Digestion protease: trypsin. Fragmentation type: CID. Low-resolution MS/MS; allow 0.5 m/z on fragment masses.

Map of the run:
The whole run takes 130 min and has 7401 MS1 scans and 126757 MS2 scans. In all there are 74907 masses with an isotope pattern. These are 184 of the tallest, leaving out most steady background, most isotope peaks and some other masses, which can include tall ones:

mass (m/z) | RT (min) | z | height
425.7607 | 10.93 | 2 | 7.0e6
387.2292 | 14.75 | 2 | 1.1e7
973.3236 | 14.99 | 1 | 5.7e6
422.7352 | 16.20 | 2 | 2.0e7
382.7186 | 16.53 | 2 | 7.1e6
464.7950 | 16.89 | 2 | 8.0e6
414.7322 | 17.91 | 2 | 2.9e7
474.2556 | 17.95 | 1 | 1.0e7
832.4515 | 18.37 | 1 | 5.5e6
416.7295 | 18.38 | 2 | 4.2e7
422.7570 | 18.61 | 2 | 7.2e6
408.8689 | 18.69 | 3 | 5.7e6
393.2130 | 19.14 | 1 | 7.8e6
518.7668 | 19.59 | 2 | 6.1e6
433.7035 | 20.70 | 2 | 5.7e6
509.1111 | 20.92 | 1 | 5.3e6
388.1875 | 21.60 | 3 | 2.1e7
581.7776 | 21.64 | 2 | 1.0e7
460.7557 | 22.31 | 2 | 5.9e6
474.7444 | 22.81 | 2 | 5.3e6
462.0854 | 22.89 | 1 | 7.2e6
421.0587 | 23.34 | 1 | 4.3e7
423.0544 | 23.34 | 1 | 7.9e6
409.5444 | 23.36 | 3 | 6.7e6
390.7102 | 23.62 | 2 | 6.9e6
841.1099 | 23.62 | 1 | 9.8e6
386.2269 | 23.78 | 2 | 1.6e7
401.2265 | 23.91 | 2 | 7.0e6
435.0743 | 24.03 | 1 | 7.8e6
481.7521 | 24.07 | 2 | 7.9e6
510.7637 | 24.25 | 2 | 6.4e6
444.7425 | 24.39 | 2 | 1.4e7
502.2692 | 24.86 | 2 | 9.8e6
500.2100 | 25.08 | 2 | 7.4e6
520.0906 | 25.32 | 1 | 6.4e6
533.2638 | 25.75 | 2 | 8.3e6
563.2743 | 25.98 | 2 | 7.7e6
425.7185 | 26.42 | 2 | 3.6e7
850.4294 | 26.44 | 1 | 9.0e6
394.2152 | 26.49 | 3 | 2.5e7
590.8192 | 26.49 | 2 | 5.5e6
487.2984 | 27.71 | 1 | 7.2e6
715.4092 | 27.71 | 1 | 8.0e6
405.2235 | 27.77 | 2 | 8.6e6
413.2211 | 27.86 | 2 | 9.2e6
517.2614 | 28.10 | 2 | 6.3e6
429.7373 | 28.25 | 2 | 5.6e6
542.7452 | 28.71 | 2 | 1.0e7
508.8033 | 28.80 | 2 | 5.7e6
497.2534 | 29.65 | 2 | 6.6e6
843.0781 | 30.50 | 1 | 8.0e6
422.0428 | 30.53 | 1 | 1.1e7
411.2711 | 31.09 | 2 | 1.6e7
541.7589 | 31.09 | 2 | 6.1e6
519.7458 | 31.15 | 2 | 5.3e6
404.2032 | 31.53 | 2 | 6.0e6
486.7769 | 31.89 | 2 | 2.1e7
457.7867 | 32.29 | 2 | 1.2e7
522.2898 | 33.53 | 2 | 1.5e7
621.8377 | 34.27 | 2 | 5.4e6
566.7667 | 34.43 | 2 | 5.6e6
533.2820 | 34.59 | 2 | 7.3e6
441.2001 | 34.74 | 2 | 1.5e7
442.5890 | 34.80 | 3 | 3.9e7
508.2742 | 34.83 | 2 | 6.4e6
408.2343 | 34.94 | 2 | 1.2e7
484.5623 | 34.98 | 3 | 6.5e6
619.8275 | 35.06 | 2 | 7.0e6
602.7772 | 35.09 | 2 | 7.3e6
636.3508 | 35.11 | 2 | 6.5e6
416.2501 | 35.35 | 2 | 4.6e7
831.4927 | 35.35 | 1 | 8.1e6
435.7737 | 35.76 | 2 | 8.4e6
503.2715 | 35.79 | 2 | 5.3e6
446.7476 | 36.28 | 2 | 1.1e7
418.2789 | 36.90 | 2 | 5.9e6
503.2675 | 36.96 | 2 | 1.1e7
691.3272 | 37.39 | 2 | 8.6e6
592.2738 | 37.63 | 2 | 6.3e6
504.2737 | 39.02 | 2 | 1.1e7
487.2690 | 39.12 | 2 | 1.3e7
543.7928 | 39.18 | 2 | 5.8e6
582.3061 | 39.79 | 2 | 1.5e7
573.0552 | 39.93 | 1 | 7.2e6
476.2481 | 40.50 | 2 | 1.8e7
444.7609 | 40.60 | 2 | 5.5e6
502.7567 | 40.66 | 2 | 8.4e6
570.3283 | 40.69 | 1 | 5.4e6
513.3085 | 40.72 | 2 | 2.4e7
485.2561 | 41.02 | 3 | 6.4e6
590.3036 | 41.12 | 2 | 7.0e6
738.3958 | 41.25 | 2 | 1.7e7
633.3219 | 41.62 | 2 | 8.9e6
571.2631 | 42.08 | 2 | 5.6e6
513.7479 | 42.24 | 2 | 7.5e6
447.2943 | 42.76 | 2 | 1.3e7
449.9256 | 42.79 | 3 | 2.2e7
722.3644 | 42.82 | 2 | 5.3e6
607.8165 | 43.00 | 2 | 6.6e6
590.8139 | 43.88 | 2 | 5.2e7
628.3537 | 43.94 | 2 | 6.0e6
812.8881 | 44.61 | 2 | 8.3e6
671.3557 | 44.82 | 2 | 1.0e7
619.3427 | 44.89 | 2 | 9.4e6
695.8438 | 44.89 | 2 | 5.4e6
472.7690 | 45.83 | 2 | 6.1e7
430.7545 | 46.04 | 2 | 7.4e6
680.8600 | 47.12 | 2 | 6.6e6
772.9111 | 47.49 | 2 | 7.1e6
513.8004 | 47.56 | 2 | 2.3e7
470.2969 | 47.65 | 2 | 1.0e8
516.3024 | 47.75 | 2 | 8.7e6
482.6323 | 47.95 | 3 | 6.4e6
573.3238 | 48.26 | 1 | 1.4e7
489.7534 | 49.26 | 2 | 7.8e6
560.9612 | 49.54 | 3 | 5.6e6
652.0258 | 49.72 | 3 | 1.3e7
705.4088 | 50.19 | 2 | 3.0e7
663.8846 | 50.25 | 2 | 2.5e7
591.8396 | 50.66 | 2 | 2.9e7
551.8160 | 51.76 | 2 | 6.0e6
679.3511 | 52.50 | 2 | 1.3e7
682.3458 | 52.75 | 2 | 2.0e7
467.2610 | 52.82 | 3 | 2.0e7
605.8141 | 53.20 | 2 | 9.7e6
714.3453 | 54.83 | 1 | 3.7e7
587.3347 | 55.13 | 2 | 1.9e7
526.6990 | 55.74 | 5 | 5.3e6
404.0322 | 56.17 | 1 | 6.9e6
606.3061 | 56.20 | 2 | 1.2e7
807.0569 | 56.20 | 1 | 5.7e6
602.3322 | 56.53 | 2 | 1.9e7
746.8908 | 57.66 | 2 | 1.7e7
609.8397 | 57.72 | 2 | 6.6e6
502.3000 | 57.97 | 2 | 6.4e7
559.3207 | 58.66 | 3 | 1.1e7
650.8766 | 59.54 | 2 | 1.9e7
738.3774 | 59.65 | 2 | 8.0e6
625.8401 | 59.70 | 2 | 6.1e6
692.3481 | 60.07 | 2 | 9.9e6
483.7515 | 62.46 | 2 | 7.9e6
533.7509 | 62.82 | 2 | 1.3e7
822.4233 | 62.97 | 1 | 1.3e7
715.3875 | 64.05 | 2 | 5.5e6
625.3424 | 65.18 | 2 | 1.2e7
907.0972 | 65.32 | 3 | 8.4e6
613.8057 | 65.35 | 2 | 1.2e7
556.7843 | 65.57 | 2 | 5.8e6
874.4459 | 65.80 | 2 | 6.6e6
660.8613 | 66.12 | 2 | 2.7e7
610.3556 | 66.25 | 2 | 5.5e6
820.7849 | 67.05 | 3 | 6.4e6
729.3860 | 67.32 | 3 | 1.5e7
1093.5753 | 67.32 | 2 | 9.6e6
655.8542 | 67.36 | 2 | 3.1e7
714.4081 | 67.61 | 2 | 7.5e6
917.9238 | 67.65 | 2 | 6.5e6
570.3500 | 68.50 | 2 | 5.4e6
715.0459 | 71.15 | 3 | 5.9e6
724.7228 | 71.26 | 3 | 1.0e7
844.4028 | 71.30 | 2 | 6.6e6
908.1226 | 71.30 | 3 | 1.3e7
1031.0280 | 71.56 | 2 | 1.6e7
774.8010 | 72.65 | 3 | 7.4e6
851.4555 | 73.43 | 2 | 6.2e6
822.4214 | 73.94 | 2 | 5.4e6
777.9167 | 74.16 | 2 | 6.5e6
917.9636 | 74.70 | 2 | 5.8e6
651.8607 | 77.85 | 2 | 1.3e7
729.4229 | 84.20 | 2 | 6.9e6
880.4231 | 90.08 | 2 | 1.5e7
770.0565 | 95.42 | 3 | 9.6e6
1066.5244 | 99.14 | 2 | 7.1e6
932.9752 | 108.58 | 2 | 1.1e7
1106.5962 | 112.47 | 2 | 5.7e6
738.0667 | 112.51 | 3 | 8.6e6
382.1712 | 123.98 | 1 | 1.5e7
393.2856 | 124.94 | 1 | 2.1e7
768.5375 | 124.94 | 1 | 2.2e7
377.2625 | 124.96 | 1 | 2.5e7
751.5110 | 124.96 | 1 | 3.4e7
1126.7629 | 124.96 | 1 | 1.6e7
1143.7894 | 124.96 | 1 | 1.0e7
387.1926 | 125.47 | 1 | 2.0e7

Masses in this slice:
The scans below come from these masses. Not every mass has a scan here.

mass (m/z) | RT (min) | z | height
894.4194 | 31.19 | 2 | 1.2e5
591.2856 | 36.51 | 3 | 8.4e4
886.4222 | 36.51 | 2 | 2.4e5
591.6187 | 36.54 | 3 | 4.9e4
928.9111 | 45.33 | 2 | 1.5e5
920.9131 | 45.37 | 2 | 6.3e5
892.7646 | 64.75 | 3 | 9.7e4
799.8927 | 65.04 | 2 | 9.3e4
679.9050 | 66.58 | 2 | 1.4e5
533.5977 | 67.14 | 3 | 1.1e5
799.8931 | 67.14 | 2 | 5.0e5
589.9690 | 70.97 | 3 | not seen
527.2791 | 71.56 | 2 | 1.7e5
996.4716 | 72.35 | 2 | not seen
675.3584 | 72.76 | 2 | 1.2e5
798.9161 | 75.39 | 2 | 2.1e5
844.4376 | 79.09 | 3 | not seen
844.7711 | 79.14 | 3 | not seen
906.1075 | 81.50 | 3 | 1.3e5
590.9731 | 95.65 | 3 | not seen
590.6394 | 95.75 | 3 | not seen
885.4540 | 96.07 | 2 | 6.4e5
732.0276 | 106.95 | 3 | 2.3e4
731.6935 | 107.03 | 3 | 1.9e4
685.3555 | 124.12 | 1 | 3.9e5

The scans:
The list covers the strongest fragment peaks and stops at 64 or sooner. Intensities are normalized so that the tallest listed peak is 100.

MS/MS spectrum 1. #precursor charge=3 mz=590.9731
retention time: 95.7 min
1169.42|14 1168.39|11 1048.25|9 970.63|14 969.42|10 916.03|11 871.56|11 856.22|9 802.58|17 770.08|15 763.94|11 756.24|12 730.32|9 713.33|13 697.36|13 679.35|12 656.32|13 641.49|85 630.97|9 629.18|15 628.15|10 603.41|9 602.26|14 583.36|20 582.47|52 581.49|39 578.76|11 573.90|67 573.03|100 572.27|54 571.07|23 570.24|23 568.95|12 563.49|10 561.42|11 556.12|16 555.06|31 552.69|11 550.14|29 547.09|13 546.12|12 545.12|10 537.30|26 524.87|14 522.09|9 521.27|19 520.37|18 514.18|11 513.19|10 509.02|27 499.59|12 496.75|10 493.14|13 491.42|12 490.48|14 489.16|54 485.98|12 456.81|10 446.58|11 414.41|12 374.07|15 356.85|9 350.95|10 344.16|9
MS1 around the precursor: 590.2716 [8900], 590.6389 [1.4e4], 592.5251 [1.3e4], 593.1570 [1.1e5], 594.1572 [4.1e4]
Matches: {"ANDIVDDLLAQIDAAGR via the M+1 peak": 0.99}
Fragment matches:
374.07  y4
489.16  y5
513.19  b5
514.18  y10²⁺
572.27  y11²⁺
602.26  y6
628.15  b6
629.18  y12²⁺
641.49  b12²⁺
713.33  y7-NH3
730.32  y7
770.08  b15²⁺
856.22  b8
969.42  b9
1168.39  b11

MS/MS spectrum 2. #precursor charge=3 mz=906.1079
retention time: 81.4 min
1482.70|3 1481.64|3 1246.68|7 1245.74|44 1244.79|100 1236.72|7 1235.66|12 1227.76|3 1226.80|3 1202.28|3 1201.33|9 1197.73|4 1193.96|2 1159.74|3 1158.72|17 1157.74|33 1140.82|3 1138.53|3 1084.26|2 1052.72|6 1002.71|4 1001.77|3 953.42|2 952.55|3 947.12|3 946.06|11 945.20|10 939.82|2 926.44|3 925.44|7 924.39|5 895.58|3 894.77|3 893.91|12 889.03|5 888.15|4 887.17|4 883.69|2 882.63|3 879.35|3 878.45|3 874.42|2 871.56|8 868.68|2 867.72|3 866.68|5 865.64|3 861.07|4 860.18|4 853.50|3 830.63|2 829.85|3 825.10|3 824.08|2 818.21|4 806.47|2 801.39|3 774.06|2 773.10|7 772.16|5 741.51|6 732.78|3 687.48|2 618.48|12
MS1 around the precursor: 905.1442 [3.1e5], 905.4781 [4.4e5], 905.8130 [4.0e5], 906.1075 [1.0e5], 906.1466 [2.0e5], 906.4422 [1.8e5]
Matches: {"LMEGDHVGPFNLGNPGEFTMLELAK": 0.90}
Fragment matches:
618.48  y11²⁺
741.51  b14²⁺
952.55  y8
1138.53  y10
1235.66  y11
1481.64  b14
1482.70  b14 iso1

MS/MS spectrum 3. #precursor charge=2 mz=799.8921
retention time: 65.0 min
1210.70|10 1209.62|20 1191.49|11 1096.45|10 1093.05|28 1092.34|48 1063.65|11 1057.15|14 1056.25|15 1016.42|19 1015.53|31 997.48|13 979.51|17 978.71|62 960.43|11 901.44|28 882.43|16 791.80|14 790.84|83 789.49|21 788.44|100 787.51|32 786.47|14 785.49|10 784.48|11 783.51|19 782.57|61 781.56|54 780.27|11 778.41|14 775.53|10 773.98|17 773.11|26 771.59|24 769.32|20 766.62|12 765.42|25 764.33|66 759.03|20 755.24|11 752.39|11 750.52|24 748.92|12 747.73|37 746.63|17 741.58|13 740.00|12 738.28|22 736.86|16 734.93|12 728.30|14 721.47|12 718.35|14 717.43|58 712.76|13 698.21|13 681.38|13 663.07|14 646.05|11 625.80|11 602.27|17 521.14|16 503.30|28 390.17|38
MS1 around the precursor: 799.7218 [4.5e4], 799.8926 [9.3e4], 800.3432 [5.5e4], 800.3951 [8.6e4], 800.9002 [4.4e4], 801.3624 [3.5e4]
Matches: {"FTN(deam)GYNLADVISQR": 0.90, "FTNGYN(deam)LADVISQR": 0.05}
Fragment matches, assuming the first:
390.17  y3
503.30  y4
602.27  y5
698.21  b6
717.43  y6
718.35  y6 iso1
788.44  y7
789.49  y7 iso1
790.84  parent-H2O²⁺
882.43  b8
901.44  y8
997.48  b9
1015.53  y9
1016.42  y9 iso1
1096.45  b10
1191.49  b11-H2O
1209.62  b11
1210.70  b11 iso1

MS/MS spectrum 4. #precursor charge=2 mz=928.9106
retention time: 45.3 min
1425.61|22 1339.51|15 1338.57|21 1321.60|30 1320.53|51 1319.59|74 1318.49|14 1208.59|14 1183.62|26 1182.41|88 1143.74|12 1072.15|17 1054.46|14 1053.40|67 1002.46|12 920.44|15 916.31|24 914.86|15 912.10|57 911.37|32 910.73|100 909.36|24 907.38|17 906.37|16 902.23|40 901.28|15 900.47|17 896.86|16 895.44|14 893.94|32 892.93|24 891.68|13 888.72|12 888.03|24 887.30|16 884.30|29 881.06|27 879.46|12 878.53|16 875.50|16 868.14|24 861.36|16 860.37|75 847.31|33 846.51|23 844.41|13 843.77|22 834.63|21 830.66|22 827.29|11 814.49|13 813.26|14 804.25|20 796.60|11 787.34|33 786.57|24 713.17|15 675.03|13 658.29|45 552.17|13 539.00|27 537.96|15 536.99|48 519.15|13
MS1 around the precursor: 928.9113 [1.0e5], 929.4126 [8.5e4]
Matches: {"VANFSGVEEPQM(ox)SSAC(cam)K": 0.99}
Fragment matches:
519.15  b5
552.17  y5
658.29  b7-NH3
804.25  b8
827.29  y7
906.37  y8-H2O
907.38  y8-NH3
916.31  b9-NH3
1053.40  y9
1054.46  y9 iso1
1182.41  y10
1338.57  y12
1339.51  y12 iso1
1425.61  y13

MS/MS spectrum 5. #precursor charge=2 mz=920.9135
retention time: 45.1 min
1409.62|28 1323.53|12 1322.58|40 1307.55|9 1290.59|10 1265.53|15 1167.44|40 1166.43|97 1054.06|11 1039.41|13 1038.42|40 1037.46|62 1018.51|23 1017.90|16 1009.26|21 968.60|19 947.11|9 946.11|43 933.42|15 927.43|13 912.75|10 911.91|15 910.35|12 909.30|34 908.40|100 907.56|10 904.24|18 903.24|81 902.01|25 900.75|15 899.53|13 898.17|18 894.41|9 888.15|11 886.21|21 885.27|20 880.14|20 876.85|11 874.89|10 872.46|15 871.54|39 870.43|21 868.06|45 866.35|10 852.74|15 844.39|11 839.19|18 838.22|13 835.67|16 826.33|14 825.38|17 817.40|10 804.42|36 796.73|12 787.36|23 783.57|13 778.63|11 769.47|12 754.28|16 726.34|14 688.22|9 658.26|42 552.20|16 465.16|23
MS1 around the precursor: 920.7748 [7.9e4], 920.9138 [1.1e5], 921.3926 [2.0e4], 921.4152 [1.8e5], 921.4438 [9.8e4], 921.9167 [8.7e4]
Against scan 4, this peptide measures about 15.99 Da lighter. Shared peaks include scan 4's b8 and y5. Moved by the same mass: scan 4's y9 to 1037.46, y10 to 1166.43, y12 to 1322.58, y13 to 1409.62.
Matches: {"VANFSGVEEPQMSSAC(cam)K": 0.99}
Fragment matches:
465.16  y4
552.20  y5
658.26  b7-NH3
787.36  b8-NH3
804.42  b8
871.54  y16²⁺
908.40  y8
909.30  y8 iso1
911.91  parent-H2O²⁺
933.42  b9
1037.46  y9
1038.42  y9 iso1
1166.43  y10
1167.44  y10 iso1
1265.53  y11
1322.58  y12
1323.53  y12 iso1
1409.62  y13

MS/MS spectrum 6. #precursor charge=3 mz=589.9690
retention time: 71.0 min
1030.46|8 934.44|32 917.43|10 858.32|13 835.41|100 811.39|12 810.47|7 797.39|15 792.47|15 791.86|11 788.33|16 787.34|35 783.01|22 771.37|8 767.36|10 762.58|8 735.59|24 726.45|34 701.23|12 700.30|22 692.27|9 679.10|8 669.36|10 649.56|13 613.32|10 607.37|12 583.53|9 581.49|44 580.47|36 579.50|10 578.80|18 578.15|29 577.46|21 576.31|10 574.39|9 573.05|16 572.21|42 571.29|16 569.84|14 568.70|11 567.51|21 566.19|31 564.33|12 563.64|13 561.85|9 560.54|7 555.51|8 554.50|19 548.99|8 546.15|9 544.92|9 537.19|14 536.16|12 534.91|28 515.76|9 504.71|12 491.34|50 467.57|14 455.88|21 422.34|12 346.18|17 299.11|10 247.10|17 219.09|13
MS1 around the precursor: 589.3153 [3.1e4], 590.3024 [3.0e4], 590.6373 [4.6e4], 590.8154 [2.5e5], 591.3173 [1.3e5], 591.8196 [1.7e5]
Matches: {"NALINAAELASYDQFK": 0.99}
Fragment matches:
299.11  b3
422.34  y3
455.88  b9²⁺
491.34  b10²⁺
534.91  b11²⁺
537.19  y4
679.10  y12²⁺
700.30  y5
701.23  y5 iso1
726.45  y13-H2O²⁺
735.59  y13²⁺
787.34  y6
788.33  y6 iso1
791.86  y14²⁺
797.39  b8
811.39  b15²⁺
858.32  y7

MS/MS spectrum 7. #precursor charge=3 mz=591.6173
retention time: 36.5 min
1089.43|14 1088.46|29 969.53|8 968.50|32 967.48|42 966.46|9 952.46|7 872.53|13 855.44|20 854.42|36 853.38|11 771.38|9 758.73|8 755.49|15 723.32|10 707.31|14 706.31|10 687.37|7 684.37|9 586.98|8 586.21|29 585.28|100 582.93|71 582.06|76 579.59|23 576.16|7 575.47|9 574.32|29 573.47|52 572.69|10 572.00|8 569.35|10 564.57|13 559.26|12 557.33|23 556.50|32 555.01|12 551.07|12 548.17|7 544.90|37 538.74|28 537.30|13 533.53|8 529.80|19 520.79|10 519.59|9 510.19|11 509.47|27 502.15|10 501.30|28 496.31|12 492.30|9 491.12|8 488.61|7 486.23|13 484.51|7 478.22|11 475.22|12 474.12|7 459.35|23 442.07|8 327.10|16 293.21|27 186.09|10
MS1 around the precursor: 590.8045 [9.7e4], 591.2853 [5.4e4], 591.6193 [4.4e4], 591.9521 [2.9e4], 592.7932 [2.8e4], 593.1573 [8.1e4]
Matches: {"VMGAAADASDGAAVPANAGR via the M+1 peak": 0.90}
Fragment matches:
293.21  y6²⁺
474.12  b11²⁺
501.30  b6
502.15  b6 iso1
509.47  b12²⁺
544.90  b13²⁺
585.28  y6
586.21  y6 iso1
684.37  y7
687.37  b8
707.31  y16²⁺
755.49  y8
1088.46  b13
1089.43  b13 iso1

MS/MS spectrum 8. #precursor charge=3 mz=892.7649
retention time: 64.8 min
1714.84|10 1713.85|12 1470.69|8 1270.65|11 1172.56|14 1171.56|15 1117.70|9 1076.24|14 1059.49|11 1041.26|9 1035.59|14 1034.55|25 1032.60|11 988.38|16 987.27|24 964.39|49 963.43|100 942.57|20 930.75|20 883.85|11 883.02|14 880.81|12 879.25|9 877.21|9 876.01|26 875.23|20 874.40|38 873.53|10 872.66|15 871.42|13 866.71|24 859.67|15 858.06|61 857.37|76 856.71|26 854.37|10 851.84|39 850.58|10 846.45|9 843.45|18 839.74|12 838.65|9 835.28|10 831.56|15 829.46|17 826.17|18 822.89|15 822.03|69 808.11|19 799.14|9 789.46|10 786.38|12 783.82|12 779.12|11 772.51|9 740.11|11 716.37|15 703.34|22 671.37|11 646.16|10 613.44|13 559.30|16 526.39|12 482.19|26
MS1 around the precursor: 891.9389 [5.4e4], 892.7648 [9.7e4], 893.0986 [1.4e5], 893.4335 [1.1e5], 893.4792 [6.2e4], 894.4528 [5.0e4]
Matches: {"VVEVVSGDC(cam)IIVADDAAPYGSPSAER": 0.90}
Fragment matches:
526.39  b5
559.30  y5
613.44  b6
671.37  b13²⁺
703.34  y7
786.38  b15²⁺
822.03  b16²⁺
857.37  b17²⁺
866.71  y17²⁺
963.43  y9
964.39  y9 iso1
1032.60  y20²⁺
1034.55  y10
1035.59  y10 iso1
1059.49  b21²⁺
1076.24  y21²⁺
1171.56  b11
1172.56  b11 iso1
1270.65  b12
1713.85  b17
1714.84  b17 iso1

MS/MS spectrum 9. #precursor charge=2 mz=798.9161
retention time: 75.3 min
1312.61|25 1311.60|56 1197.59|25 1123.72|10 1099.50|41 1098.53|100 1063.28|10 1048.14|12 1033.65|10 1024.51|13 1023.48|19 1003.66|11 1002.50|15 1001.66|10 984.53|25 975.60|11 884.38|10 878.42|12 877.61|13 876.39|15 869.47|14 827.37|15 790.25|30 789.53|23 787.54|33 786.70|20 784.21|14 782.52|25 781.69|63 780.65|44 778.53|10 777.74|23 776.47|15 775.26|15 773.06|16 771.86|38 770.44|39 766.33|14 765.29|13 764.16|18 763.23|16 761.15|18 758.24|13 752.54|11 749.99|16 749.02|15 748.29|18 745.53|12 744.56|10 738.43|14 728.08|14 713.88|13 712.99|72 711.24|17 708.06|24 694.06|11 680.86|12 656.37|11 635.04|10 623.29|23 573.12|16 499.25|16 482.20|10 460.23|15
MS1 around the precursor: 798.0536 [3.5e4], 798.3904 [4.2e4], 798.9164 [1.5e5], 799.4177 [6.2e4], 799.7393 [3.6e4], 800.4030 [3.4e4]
Matches: {"TAINVNDVFYEIAK": 0.50, "TAINVNDVFYELAK": 0.50}
Fragment matches, assuming the first:
460.23  y4
482.20  b5-NH3
499.25  b5
623.29  y5
656.37  y11²⁺
712.99  y12²⁺
770.44  y6
790.25  parent-H2O²⁺
827.37  b8
869.47  y7
984.53  y8
1098.53  y9
1099.50  y9 iso1
1197.59  y10
1311.60  y11
1312.61  y11 iso1

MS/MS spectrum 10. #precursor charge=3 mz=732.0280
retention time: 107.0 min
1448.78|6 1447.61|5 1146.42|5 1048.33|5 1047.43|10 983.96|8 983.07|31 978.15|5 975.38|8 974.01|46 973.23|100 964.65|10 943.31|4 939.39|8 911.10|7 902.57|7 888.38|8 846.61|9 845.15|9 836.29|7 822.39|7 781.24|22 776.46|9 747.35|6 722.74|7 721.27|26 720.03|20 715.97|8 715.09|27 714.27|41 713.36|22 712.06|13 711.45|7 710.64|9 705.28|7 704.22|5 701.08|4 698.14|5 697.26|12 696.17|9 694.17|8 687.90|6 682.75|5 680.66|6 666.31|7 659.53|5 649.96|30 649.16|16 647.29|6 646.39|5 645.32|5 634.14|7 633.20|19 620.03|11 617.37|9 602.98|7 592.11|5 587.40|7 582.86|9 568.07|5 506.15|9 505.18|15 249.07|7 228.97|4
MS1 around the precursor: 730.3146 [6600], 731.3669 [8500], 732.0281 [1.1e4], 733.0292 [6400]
Matches: {"DLSGEGVFEIVSDVLQSQDR via the M+1 peak": 0.95}
Fragment matches:
228.97  b2
505.18  y4
617.37  b12²⁺
633.20  y5
634.14  y5 iso1
781.24  b15²⁺
845.15  b16²⁺
846.61  y15²⁺
888.38  b17²⁺
911.10  y16²⁺
939.39  y17²⁺
983.07  y18²⁺
1047.43  y9 or b10
1447.61  b14

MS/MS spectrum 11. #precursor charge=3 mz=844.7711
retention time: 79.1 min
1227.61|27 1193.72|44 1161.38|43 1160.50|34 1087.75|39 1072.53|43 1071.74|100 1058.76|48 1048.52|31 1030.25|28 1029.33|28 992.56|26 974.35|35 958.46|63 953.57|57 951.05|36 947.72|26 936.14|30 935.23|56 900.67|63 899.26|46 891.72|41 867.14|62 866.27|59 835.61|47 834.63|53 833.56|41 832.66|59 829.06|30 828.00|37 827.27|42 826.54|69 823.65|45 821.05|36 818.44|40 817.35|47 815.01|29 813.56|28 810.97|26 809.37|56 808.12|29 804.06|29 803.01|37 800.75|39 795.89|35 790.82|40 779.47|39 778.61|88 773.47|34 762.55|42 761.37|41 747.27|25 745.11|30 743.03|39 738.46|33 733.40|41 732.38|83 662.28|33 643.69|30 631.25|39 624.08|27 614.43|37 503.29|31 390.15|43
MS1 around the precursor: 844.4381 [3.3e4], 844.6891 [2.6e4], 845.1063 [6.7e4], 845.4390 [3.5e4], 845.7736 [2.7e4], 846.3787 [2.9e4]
Matches: {"C(cam)AAIADSGTSLLSGPTAIITQINEK via the M+1 peak": 0.90}
Fragment matches:
390.15  y3
503.29  y4
624.08  b13²⁺
631.25  y5
732.38  y6
733.40  y6 iso1
743.03  y14²⁺
900.67  b19²⁺
951.05  b20²⁺
958.46  y8
1029.33  b11-H2O or y9
1058.76  y21²⁺
1071.74  b22²⁺
1160.50  b12
1227.61  y11

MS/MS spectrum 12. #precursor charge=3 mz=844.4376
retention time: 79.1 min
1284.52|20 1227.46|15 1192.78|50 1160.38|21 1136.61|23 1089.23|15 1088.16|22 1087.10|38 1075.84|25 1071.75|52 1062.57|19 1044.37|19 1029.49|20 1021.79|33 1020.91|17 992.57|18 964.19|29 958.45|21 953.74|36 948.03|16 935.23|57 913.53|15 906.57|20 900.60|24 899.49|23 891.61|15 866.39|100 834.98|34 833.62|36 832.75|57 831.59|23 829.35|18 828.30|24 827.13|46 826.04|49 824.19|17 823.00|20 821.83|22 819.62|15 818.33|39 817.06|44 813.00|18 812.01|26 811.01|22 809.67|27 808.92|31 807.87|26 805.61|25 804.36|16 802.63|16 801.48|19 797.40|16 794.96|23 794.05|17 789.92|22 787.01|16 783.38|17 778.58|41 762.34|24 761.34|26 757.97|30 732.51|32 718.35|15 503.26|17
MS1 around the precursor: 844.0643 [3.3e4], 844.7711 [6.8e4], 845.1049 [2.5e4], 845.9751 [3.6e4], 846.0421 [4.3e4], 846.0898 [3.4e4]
Matches: {"C(cam)AAIADSGTSLLSGPTAIITQINEK": 0.90}
Fragment matches:
503.26  y4
732.51  y6
778.58  b17-H2O²⁺
834.98  b18-H2O²⁺
891.61  b19-H2O²⁺
900.60  b19²⁺
958.45  y8
1029.49  y9 or b11-H2O
1071.75  b22²⁺
1160.38  b12
1284.52  y12

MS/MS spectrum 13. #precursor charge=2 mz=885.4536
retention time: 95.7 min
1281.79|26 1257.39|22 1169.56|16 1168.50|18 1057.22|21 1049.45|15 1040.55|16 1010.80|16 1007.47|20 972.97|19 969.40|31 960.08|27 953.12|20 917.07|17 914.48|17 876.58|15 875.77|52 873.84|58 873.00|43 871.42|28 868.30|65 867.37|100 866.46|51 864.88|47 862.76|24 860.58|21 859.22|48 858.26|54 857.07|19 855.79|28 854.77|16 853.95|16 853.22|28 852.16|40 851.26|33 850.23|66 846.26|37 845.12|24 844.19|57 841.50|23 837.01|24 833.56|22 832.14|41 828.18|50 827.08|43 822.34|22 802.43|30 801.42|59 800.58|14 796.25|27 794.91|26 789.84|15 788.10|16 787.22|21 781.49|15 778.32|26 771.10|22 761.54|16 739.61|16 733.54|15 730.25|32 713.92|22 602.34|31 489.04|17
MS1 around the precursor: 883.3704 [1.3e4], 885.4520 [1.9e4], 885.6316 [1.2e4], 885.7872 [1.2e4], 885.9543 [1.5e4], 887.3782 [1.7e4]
Matches: {"ANDIVDDLLAQIDAAGR": 0.90}
Fragment matches:
489.04  y5
602.34  y6
730.25  y7
801.42  y8
802.43  y8 iso1
850.23  y16²⁺
914.48  y9
969.40  b9
1040.55  b10
1168.50  b11
1169.56  b11 iso1
1281.79  b12

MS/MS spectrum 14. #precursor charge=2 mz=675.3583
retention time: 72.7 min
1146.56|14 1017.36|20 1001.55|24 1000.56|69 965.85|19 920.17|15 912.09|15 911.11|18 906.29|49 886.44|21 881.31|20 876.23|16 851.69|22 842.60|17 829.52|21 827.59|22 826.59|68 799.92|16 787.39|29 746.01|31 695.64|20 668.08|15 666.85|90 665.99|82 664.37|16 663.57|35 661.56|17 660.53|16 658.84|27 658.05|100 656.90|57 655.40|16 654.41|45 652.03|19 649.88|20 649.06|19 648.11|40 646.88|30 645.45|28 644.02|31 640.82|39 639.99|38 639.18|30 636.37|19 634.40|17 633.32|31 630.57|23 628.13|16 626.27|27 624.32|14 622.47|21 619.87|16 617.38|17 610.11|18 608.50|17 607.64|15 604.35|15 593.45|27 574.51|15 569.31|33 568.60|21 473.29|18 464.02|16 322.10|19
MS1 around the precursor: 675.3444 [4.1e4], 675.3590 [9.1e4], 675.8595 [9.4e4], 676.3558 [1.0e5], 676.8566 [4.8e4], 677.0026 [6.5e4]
Matches: {"WYNVEEVILGK": 0.99}
Fragment matches:
322.10  a2
464.02  b3
665.99  parent-H2O²⁺
787.39  y7
886.44  y8
1000.56  y9
1001.55  y9 iso1
1146.56  b9

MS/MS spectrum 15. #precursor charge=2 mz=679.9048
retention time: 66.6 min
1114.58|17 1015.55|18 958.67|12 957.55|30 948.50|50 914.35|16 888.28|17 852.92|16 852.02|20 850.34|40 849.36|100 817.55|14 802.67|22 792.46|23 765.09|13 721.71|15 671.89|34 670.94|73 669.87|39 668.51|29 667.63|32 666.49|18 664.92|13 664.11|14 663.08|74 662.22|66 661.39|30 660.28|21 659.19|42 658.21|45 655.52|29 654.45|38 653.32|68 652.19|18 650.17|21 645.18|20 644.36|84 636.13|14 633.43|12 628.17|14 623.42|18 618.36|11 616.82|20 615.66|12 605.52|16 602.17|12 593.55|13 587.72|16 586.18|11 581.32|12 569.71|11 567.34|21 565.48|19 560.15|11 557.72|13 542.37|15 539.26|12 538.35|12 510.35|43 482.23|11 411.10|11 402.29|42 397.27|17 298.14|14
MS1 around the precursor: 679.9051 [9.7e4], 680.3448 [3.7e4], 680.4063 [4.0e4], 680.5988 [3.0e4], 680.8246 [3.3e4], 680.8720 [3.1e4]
Matches: {"LALLVGINYPGTK": 0.99}
Fragment matches:
298.14  b3
402.29  y4
510.35  b5
567.34  b6
623.42  y12²⁺
670.94  parent-H2O²⁺
792.46  y7
849.36  y8
850.34  y8 iso1
948.50  y9
957.55  b9
958.67  b9 iso1

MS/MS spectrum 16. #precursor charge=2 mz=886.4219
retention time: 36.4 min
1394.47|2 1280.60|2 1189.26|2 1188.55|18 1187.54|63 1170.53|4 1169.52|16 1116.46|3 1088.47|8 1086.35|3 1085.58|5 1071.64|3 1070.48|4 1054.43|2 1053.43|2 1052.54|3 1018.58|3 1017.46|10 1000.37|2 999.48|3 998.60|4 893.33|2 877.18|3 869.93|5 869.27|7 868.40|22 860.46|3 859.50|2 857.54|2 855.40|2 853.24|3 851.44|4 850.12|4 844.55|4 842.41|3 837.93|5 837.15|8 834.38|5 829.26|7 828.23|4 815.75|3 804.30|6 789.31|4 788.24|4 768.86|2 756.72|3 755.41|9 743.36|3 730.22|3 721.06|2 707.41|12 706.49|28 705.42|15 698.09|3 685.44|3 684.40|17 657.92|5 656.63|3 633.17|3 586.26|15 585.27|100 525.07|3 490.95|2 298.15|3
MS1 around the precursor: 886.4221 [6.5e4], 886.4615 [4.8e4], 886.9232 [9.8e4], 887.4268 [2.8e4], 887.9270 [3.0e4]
Matches: {"VMGAAADASDGAAVPANAGR": 0.90}
Fragment matches:
585.27  y6
586.26  y6 iso1
684.40  y7
685.44  y7 iso1
755.41  y8
837.15  y19²⁺
998.60  y11
1017.46  b12
1018.58  b12 iso1
1070.48  b13-H2O
1071.64  b13-H2O iso1
1085.58  y12
1088.47  b13
1169.52  b14-H2O
1170.53  b14-H2O iso1
1187.54  b14
1188.55  b14 iso1

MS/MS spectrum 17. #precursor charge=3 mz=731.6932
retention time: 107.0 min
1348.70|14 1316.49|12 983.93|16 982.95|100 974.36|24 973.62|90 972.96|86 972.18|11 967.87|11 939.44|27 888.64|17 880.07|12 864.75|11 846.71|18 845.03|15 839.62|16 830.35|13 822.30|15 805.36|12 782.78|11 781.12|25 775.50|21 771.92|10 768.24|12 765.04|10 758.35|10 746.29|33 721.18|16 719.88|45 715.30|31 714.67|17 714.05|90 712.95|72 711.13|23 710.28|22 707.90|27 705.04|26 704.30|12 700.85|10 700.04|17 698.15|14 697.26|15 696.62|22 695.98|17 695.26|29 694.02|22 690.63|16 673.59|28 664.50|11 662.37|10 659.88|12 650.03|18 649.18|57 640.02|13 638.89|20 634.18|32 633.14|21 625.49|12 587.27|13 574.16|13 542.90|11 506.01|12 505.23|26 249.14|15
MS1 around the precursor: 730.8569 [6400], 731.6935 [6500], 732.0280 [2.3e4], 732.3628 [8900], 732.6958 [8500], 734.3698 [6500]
Matches: {"DLSGEGVFEIVSDVLQSQDR": 0.99}
Fragment matches:
505.23  y4
574.16  y10²⁺ or b11²⁺
633.14  y5
695.26  y12²⁺
715.30  b14-H2O²⁺
746.29  y6
768.24  y13²⁺
771.92  b15-H2O²⁺
781.12  b15²⁺
805.36  b8
845.03  b16²⁺
846.71  y15²⁺
888.64  b17²⁺
939.44  y17²⁺
982.95  y18²⁺
1348.70  b13

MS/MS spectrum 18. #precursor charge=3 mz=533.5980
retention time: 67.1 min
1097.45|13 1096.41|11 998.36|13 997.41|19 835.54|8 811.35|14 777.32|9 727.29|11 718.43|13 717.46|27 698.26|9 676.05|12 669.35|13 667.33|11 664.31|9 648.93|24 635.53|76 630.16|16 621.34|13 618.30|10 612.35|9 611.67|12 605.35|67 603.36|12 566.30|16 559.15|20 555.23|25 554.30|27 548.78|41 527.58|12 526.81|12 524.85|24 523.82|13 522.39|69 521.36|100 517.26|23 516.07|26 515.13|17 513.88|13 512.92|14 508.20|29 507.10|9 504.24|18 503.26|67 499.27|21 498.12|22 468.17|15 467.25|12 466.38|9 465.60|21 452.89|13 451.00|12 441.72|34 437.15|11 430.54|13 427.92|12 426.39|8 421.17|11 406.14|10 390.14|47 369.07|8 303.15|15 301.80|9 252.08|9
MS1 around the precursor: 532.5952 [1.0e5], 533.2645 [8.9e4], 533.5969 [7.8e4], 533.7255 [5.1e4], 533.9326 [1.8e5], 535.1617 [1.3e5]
Same neutral mass as scan 3, at another charge, but 2 min later. The peaks in common include scan 3's b6, b9, b10, y3, y4 and y6.
Matches: {"FTN(deam)GYNLADVISQR": 0.95}
Fragment matches:
301.80  y5²⁺
303.15  y2
390.14  y3
406.14  b7²⁺
421.17  b4
441.72  b8²⁺
503.26  y4
504.24  y4 iso1
508.20  y9²⁺
548.78  b10²⁺
566.30  b5-H2O
605.35  b11²⁺
618.30  y11²⁺
648.93  b12²⁺
676.05  y12²⁺
698.26  b6
717.46  y6
718.43  y6 iso1
811.35  b7
997.41  b9
998.36  b9 iso1
1096.41  b10

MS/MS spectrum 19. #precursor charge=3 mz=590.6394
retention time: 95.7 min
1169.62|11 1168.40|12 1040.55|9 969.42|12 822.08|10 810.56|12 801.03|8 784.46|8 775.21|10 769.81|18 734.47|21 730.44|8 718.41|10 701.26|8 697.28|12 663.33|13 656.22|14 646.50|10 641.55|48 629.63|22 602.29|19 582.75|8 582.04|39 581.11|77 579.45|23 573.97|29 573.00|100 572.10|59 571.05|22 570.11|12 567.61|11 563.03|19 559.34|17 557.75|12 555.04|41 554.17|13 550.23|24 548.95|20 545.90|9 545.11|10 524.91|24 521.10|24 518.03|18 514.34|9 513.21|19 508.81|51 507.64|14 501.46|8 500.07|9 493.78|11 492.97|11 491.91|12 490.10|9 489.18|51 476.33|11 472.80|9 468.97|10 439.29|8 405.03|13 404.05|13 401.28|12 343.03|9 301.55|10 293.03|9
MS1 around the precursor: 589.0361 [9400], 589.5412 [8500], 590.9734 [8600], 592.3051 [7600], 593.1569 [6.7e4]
The same neutral mass as scan 13, in a different charge state and at about the same time. Shared peaks include scan 13's b9, b10, b11, y5, y6 and y7.
Matches: {"ANDIVDDLLAQIDAAGR": 0.99}
Fragment matches:
401.28  y8²⁺
476.33  b9-H2O²⁺
489.18  y5
490.10  y5 iso1
513.21  b5
521.10  b10²⁺
572.10  y11²⁺
602.29  y6
629.63  y12²⁺
641.55  b12²⁺
730.44  y7
734.47  b14²⁺
769.81  b15²⁺
969.42  b9
1040.55  b10
1168.40  b11

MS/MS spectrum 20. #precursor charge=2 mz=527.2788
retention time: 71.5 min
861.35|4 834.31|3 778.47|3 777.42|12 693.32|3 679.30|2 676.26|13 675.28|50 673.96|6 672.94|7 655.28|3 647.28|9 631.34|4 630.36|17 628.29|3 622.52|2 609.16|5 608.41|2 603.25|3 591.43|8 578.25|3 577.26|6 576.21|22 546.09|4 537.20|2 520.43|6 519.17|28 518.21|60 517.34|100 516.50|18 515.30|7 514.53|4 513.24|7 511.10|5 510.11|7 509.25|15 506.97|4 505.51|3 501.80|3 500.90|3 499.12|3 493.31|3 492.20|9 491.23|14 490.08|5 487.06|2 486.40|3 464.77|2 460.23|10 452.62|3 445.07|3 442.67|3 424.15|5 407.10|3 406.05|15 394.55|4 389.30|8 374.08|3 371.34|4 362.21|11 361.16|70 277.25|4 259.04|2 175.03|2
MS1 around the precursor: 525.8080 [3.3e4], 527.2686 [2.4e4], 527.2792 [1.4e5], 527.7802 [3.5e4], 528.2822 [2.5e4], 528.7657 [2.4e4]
Matches: {"EFFLGVWR": 0.90}
Fragment matches:
175.03  y1
277.25  b2
361.16  y2
362.21  y2 iso1
389.30  y6²⁺
406.05  b3-H2O
407.10  b3-H2O iso1
424.15  b3
460.23  y3
509.25  a4
517.34  y4
537.20  b4
576.21  b5-H2O
577.26  b5-H2O iso1
630.36  y5
631.34  y5 iso1
675.28  b6-H2O
676.26  b6-H2O iso1
693.32  b6
777.42  y6
778.47  y6 iso1
861.35  b7-H2O

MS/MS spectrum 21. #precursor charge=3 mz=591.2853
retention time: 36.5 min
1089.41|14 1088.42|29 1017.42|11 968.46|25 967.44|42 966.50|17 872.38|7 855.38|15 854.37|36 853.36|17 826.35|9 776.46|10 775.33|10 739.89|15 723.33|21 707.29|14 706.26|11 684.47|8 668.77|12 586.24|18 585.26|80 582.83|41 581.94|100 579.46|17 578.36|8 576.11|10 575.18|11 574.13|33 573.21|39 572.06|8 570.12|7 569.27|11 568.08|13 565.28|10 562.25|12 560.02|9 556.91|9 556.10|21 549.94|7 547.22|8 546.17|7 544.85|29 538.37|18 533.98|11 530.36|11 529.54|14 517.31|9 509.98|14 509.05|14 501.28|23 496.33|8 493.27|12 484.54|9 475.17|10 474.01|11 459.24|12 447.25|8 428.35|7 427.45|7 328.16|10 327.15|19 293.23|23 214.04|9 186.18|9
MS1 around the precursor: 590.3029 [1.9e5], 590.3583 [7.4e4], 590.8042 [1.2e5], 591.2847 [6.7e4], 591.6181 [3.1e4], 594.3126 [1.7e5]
Same neutral mass as scan 16, at another charge and at about the same time. The peaks in common include that scan's b12, b13, y6 and y7.
Matches: {"VMGAAADASDGAAVPANAGR": 0.90}
Fragment matches:
214.04  y2-H2O or b2-NH3
293.23  y6²⁺
474.01  b11²⁺
501.28  b6
509.05  b12²⁺
544.85  b13²⁺
585.26  y6
586.24  y6 iso1
684.47  y7
707.29  y16²⁺
826.35  y9
1017.42  b12
1088.42  b13
1089.41  b13 iso1

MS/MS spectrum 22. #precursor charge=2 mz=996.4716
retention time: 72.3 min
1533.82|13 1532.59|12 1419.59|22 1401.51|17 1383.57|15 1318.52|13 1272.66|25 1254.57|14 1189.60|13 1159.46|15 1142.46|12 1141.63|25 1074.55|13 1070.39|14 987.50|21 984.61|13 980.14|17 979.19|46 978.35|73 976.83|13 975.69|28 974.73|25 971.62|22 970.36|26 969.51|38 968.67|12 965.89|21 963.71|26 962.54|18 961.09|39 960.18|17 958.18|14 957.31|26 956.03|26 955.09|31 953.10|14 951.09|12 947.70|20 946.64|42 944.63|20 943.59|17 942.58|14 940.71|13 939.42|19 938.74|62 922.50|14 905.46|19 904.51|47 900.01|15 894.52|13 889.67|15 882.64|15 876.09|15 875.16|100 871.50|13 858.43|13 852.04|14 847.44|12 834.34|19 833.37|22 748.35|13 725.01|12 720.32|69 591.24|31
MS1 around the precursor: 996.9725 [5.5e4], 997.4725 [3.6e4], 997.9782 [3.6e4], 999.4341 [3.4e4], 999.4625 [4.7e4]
Matches: {"EC(cam)GILTEDGLAIEGPDFR": 0.99}
Fragment matches:
591.24  y5
720.32  y6
833.37  y7
852.04  y16²⁺
904.51  y8
905.46  y8 iso1
957.31  b9-H2O
958.18  b9-H2O iso1
987.50  parent-H2O²⁺
1070.39  b10-H2O
1074.55  y10
1159.46  b11
1189.60  y11
1254.57  b12-H2O
1272.66  b12
1318.52  y12
1383.57  b13-H2O
1419.59  y13

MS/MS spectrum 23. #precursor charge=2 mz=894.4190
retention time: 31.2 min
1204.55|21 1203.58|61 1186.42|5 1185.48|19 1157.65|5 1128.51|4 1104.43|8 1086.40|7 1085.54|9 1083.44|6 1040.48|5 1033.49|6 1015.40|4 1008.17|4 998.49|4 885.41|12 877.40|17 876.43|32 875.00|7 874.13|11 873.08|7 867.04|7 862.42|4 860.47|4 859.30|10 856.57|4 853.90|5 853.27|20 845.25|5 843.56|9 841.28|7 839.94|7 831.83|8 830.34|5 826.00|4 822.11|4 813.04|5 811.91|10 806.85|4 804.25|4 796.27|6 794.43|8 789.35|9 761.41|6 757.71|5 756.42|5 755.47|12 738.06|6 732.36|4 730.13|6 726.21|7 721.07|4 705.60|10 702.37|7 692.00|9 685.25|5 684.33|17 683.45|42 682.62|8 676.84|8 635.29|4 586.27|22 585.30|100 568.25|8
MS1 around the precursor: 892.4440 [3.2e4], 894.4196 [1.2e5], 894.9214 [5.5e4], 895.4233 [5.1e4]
Against scan 21, this peptide measures about 15.99 Da heavier. Recurring here: scan 21's y6 and y7. Moved by the same mass: scan 21's b12 to 1033.49, b13 to 1104.43.
Matches: {"VM(ox)GAAADASDGAAVPANAGR": 0.90}
Fragment matches:
568.25  y6-NH3
585.30  y6
586.27  y6 iso1
684.33  y7
755.47  y8
756.42  y8 iso1
885.41  parent-H2O²⁺
998.49  y11
1015.40  b12-H2O
1033.49  b12
1085.54  y12
1104.43  b13
1185.48  b14-H2O
1186.42  b14-H2O iso1
1203.58  b14
1204.55  b14 iso1

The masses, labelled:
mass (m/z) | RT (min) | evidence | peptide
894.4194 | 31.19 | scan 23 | VM(ox)GAAADASDGAAVPANAGR
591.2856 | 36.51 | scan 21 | VMGAAADASDGAAVPANAGR
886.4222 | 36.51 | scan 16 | VMGAAADASDGAAVPANAGR
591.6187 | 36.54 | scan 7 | VMGAAADASDGAAVPANAGR via the M+1 peak
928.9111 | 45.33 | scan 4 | VANFSGVEEPQM(ox)SSAC(cam)K
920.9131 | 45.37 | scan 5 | VANFSGVEEPQMSSAC(cam)K
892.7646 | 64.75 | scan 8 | VVEVVSGDC(cam)IIVADDAAPYGSPSAER
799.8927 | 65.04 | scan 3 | FTN(deam)GYNLADVISQR (site uncertain)
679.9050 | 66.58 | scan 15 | LALLVGINYPGTK
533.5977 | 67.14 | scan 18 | FTN(deam)GYNLADVISQR
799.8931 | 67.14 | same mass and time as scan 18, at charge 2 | FTN(deam)GYNLADVISQR
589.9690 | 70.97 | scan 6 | NALINAAELASYDQFK
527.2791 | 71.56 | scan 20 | EFFLGVWR
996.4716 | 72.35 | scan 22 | EC(cam)GILTEDGLAIEGPDFR
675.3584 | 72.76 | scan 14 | WYNVEEVILGK
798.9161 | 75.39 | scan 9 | TAINVNDVFYEIAK (I or L uncertain)
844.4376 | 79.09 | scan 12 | C(cam)AAIADSGTSLLSGPTAIITQINEK
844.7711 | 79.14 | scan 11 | C(cam)AAIADSGTSLLSGPTAIITQINEK via the M+1 peak
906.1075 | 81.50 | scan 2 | LMEGDHVGPFNLGNPGEFTMLELAK
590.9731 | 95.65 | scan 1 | ANDIVDDLLAQIDAAGR via the M+1 peak
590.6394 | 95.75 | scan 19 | ANDIVDDLLAQIDAAGR
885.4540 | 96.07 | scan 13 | ANDIVDDLLAQIDAAGR
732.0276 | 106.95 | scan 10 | DLSGEGVFEIVSDVLQSQDR via the M+1 peak
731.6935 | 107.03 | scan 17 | DLSGEGVFEIVSDVLQSQDR
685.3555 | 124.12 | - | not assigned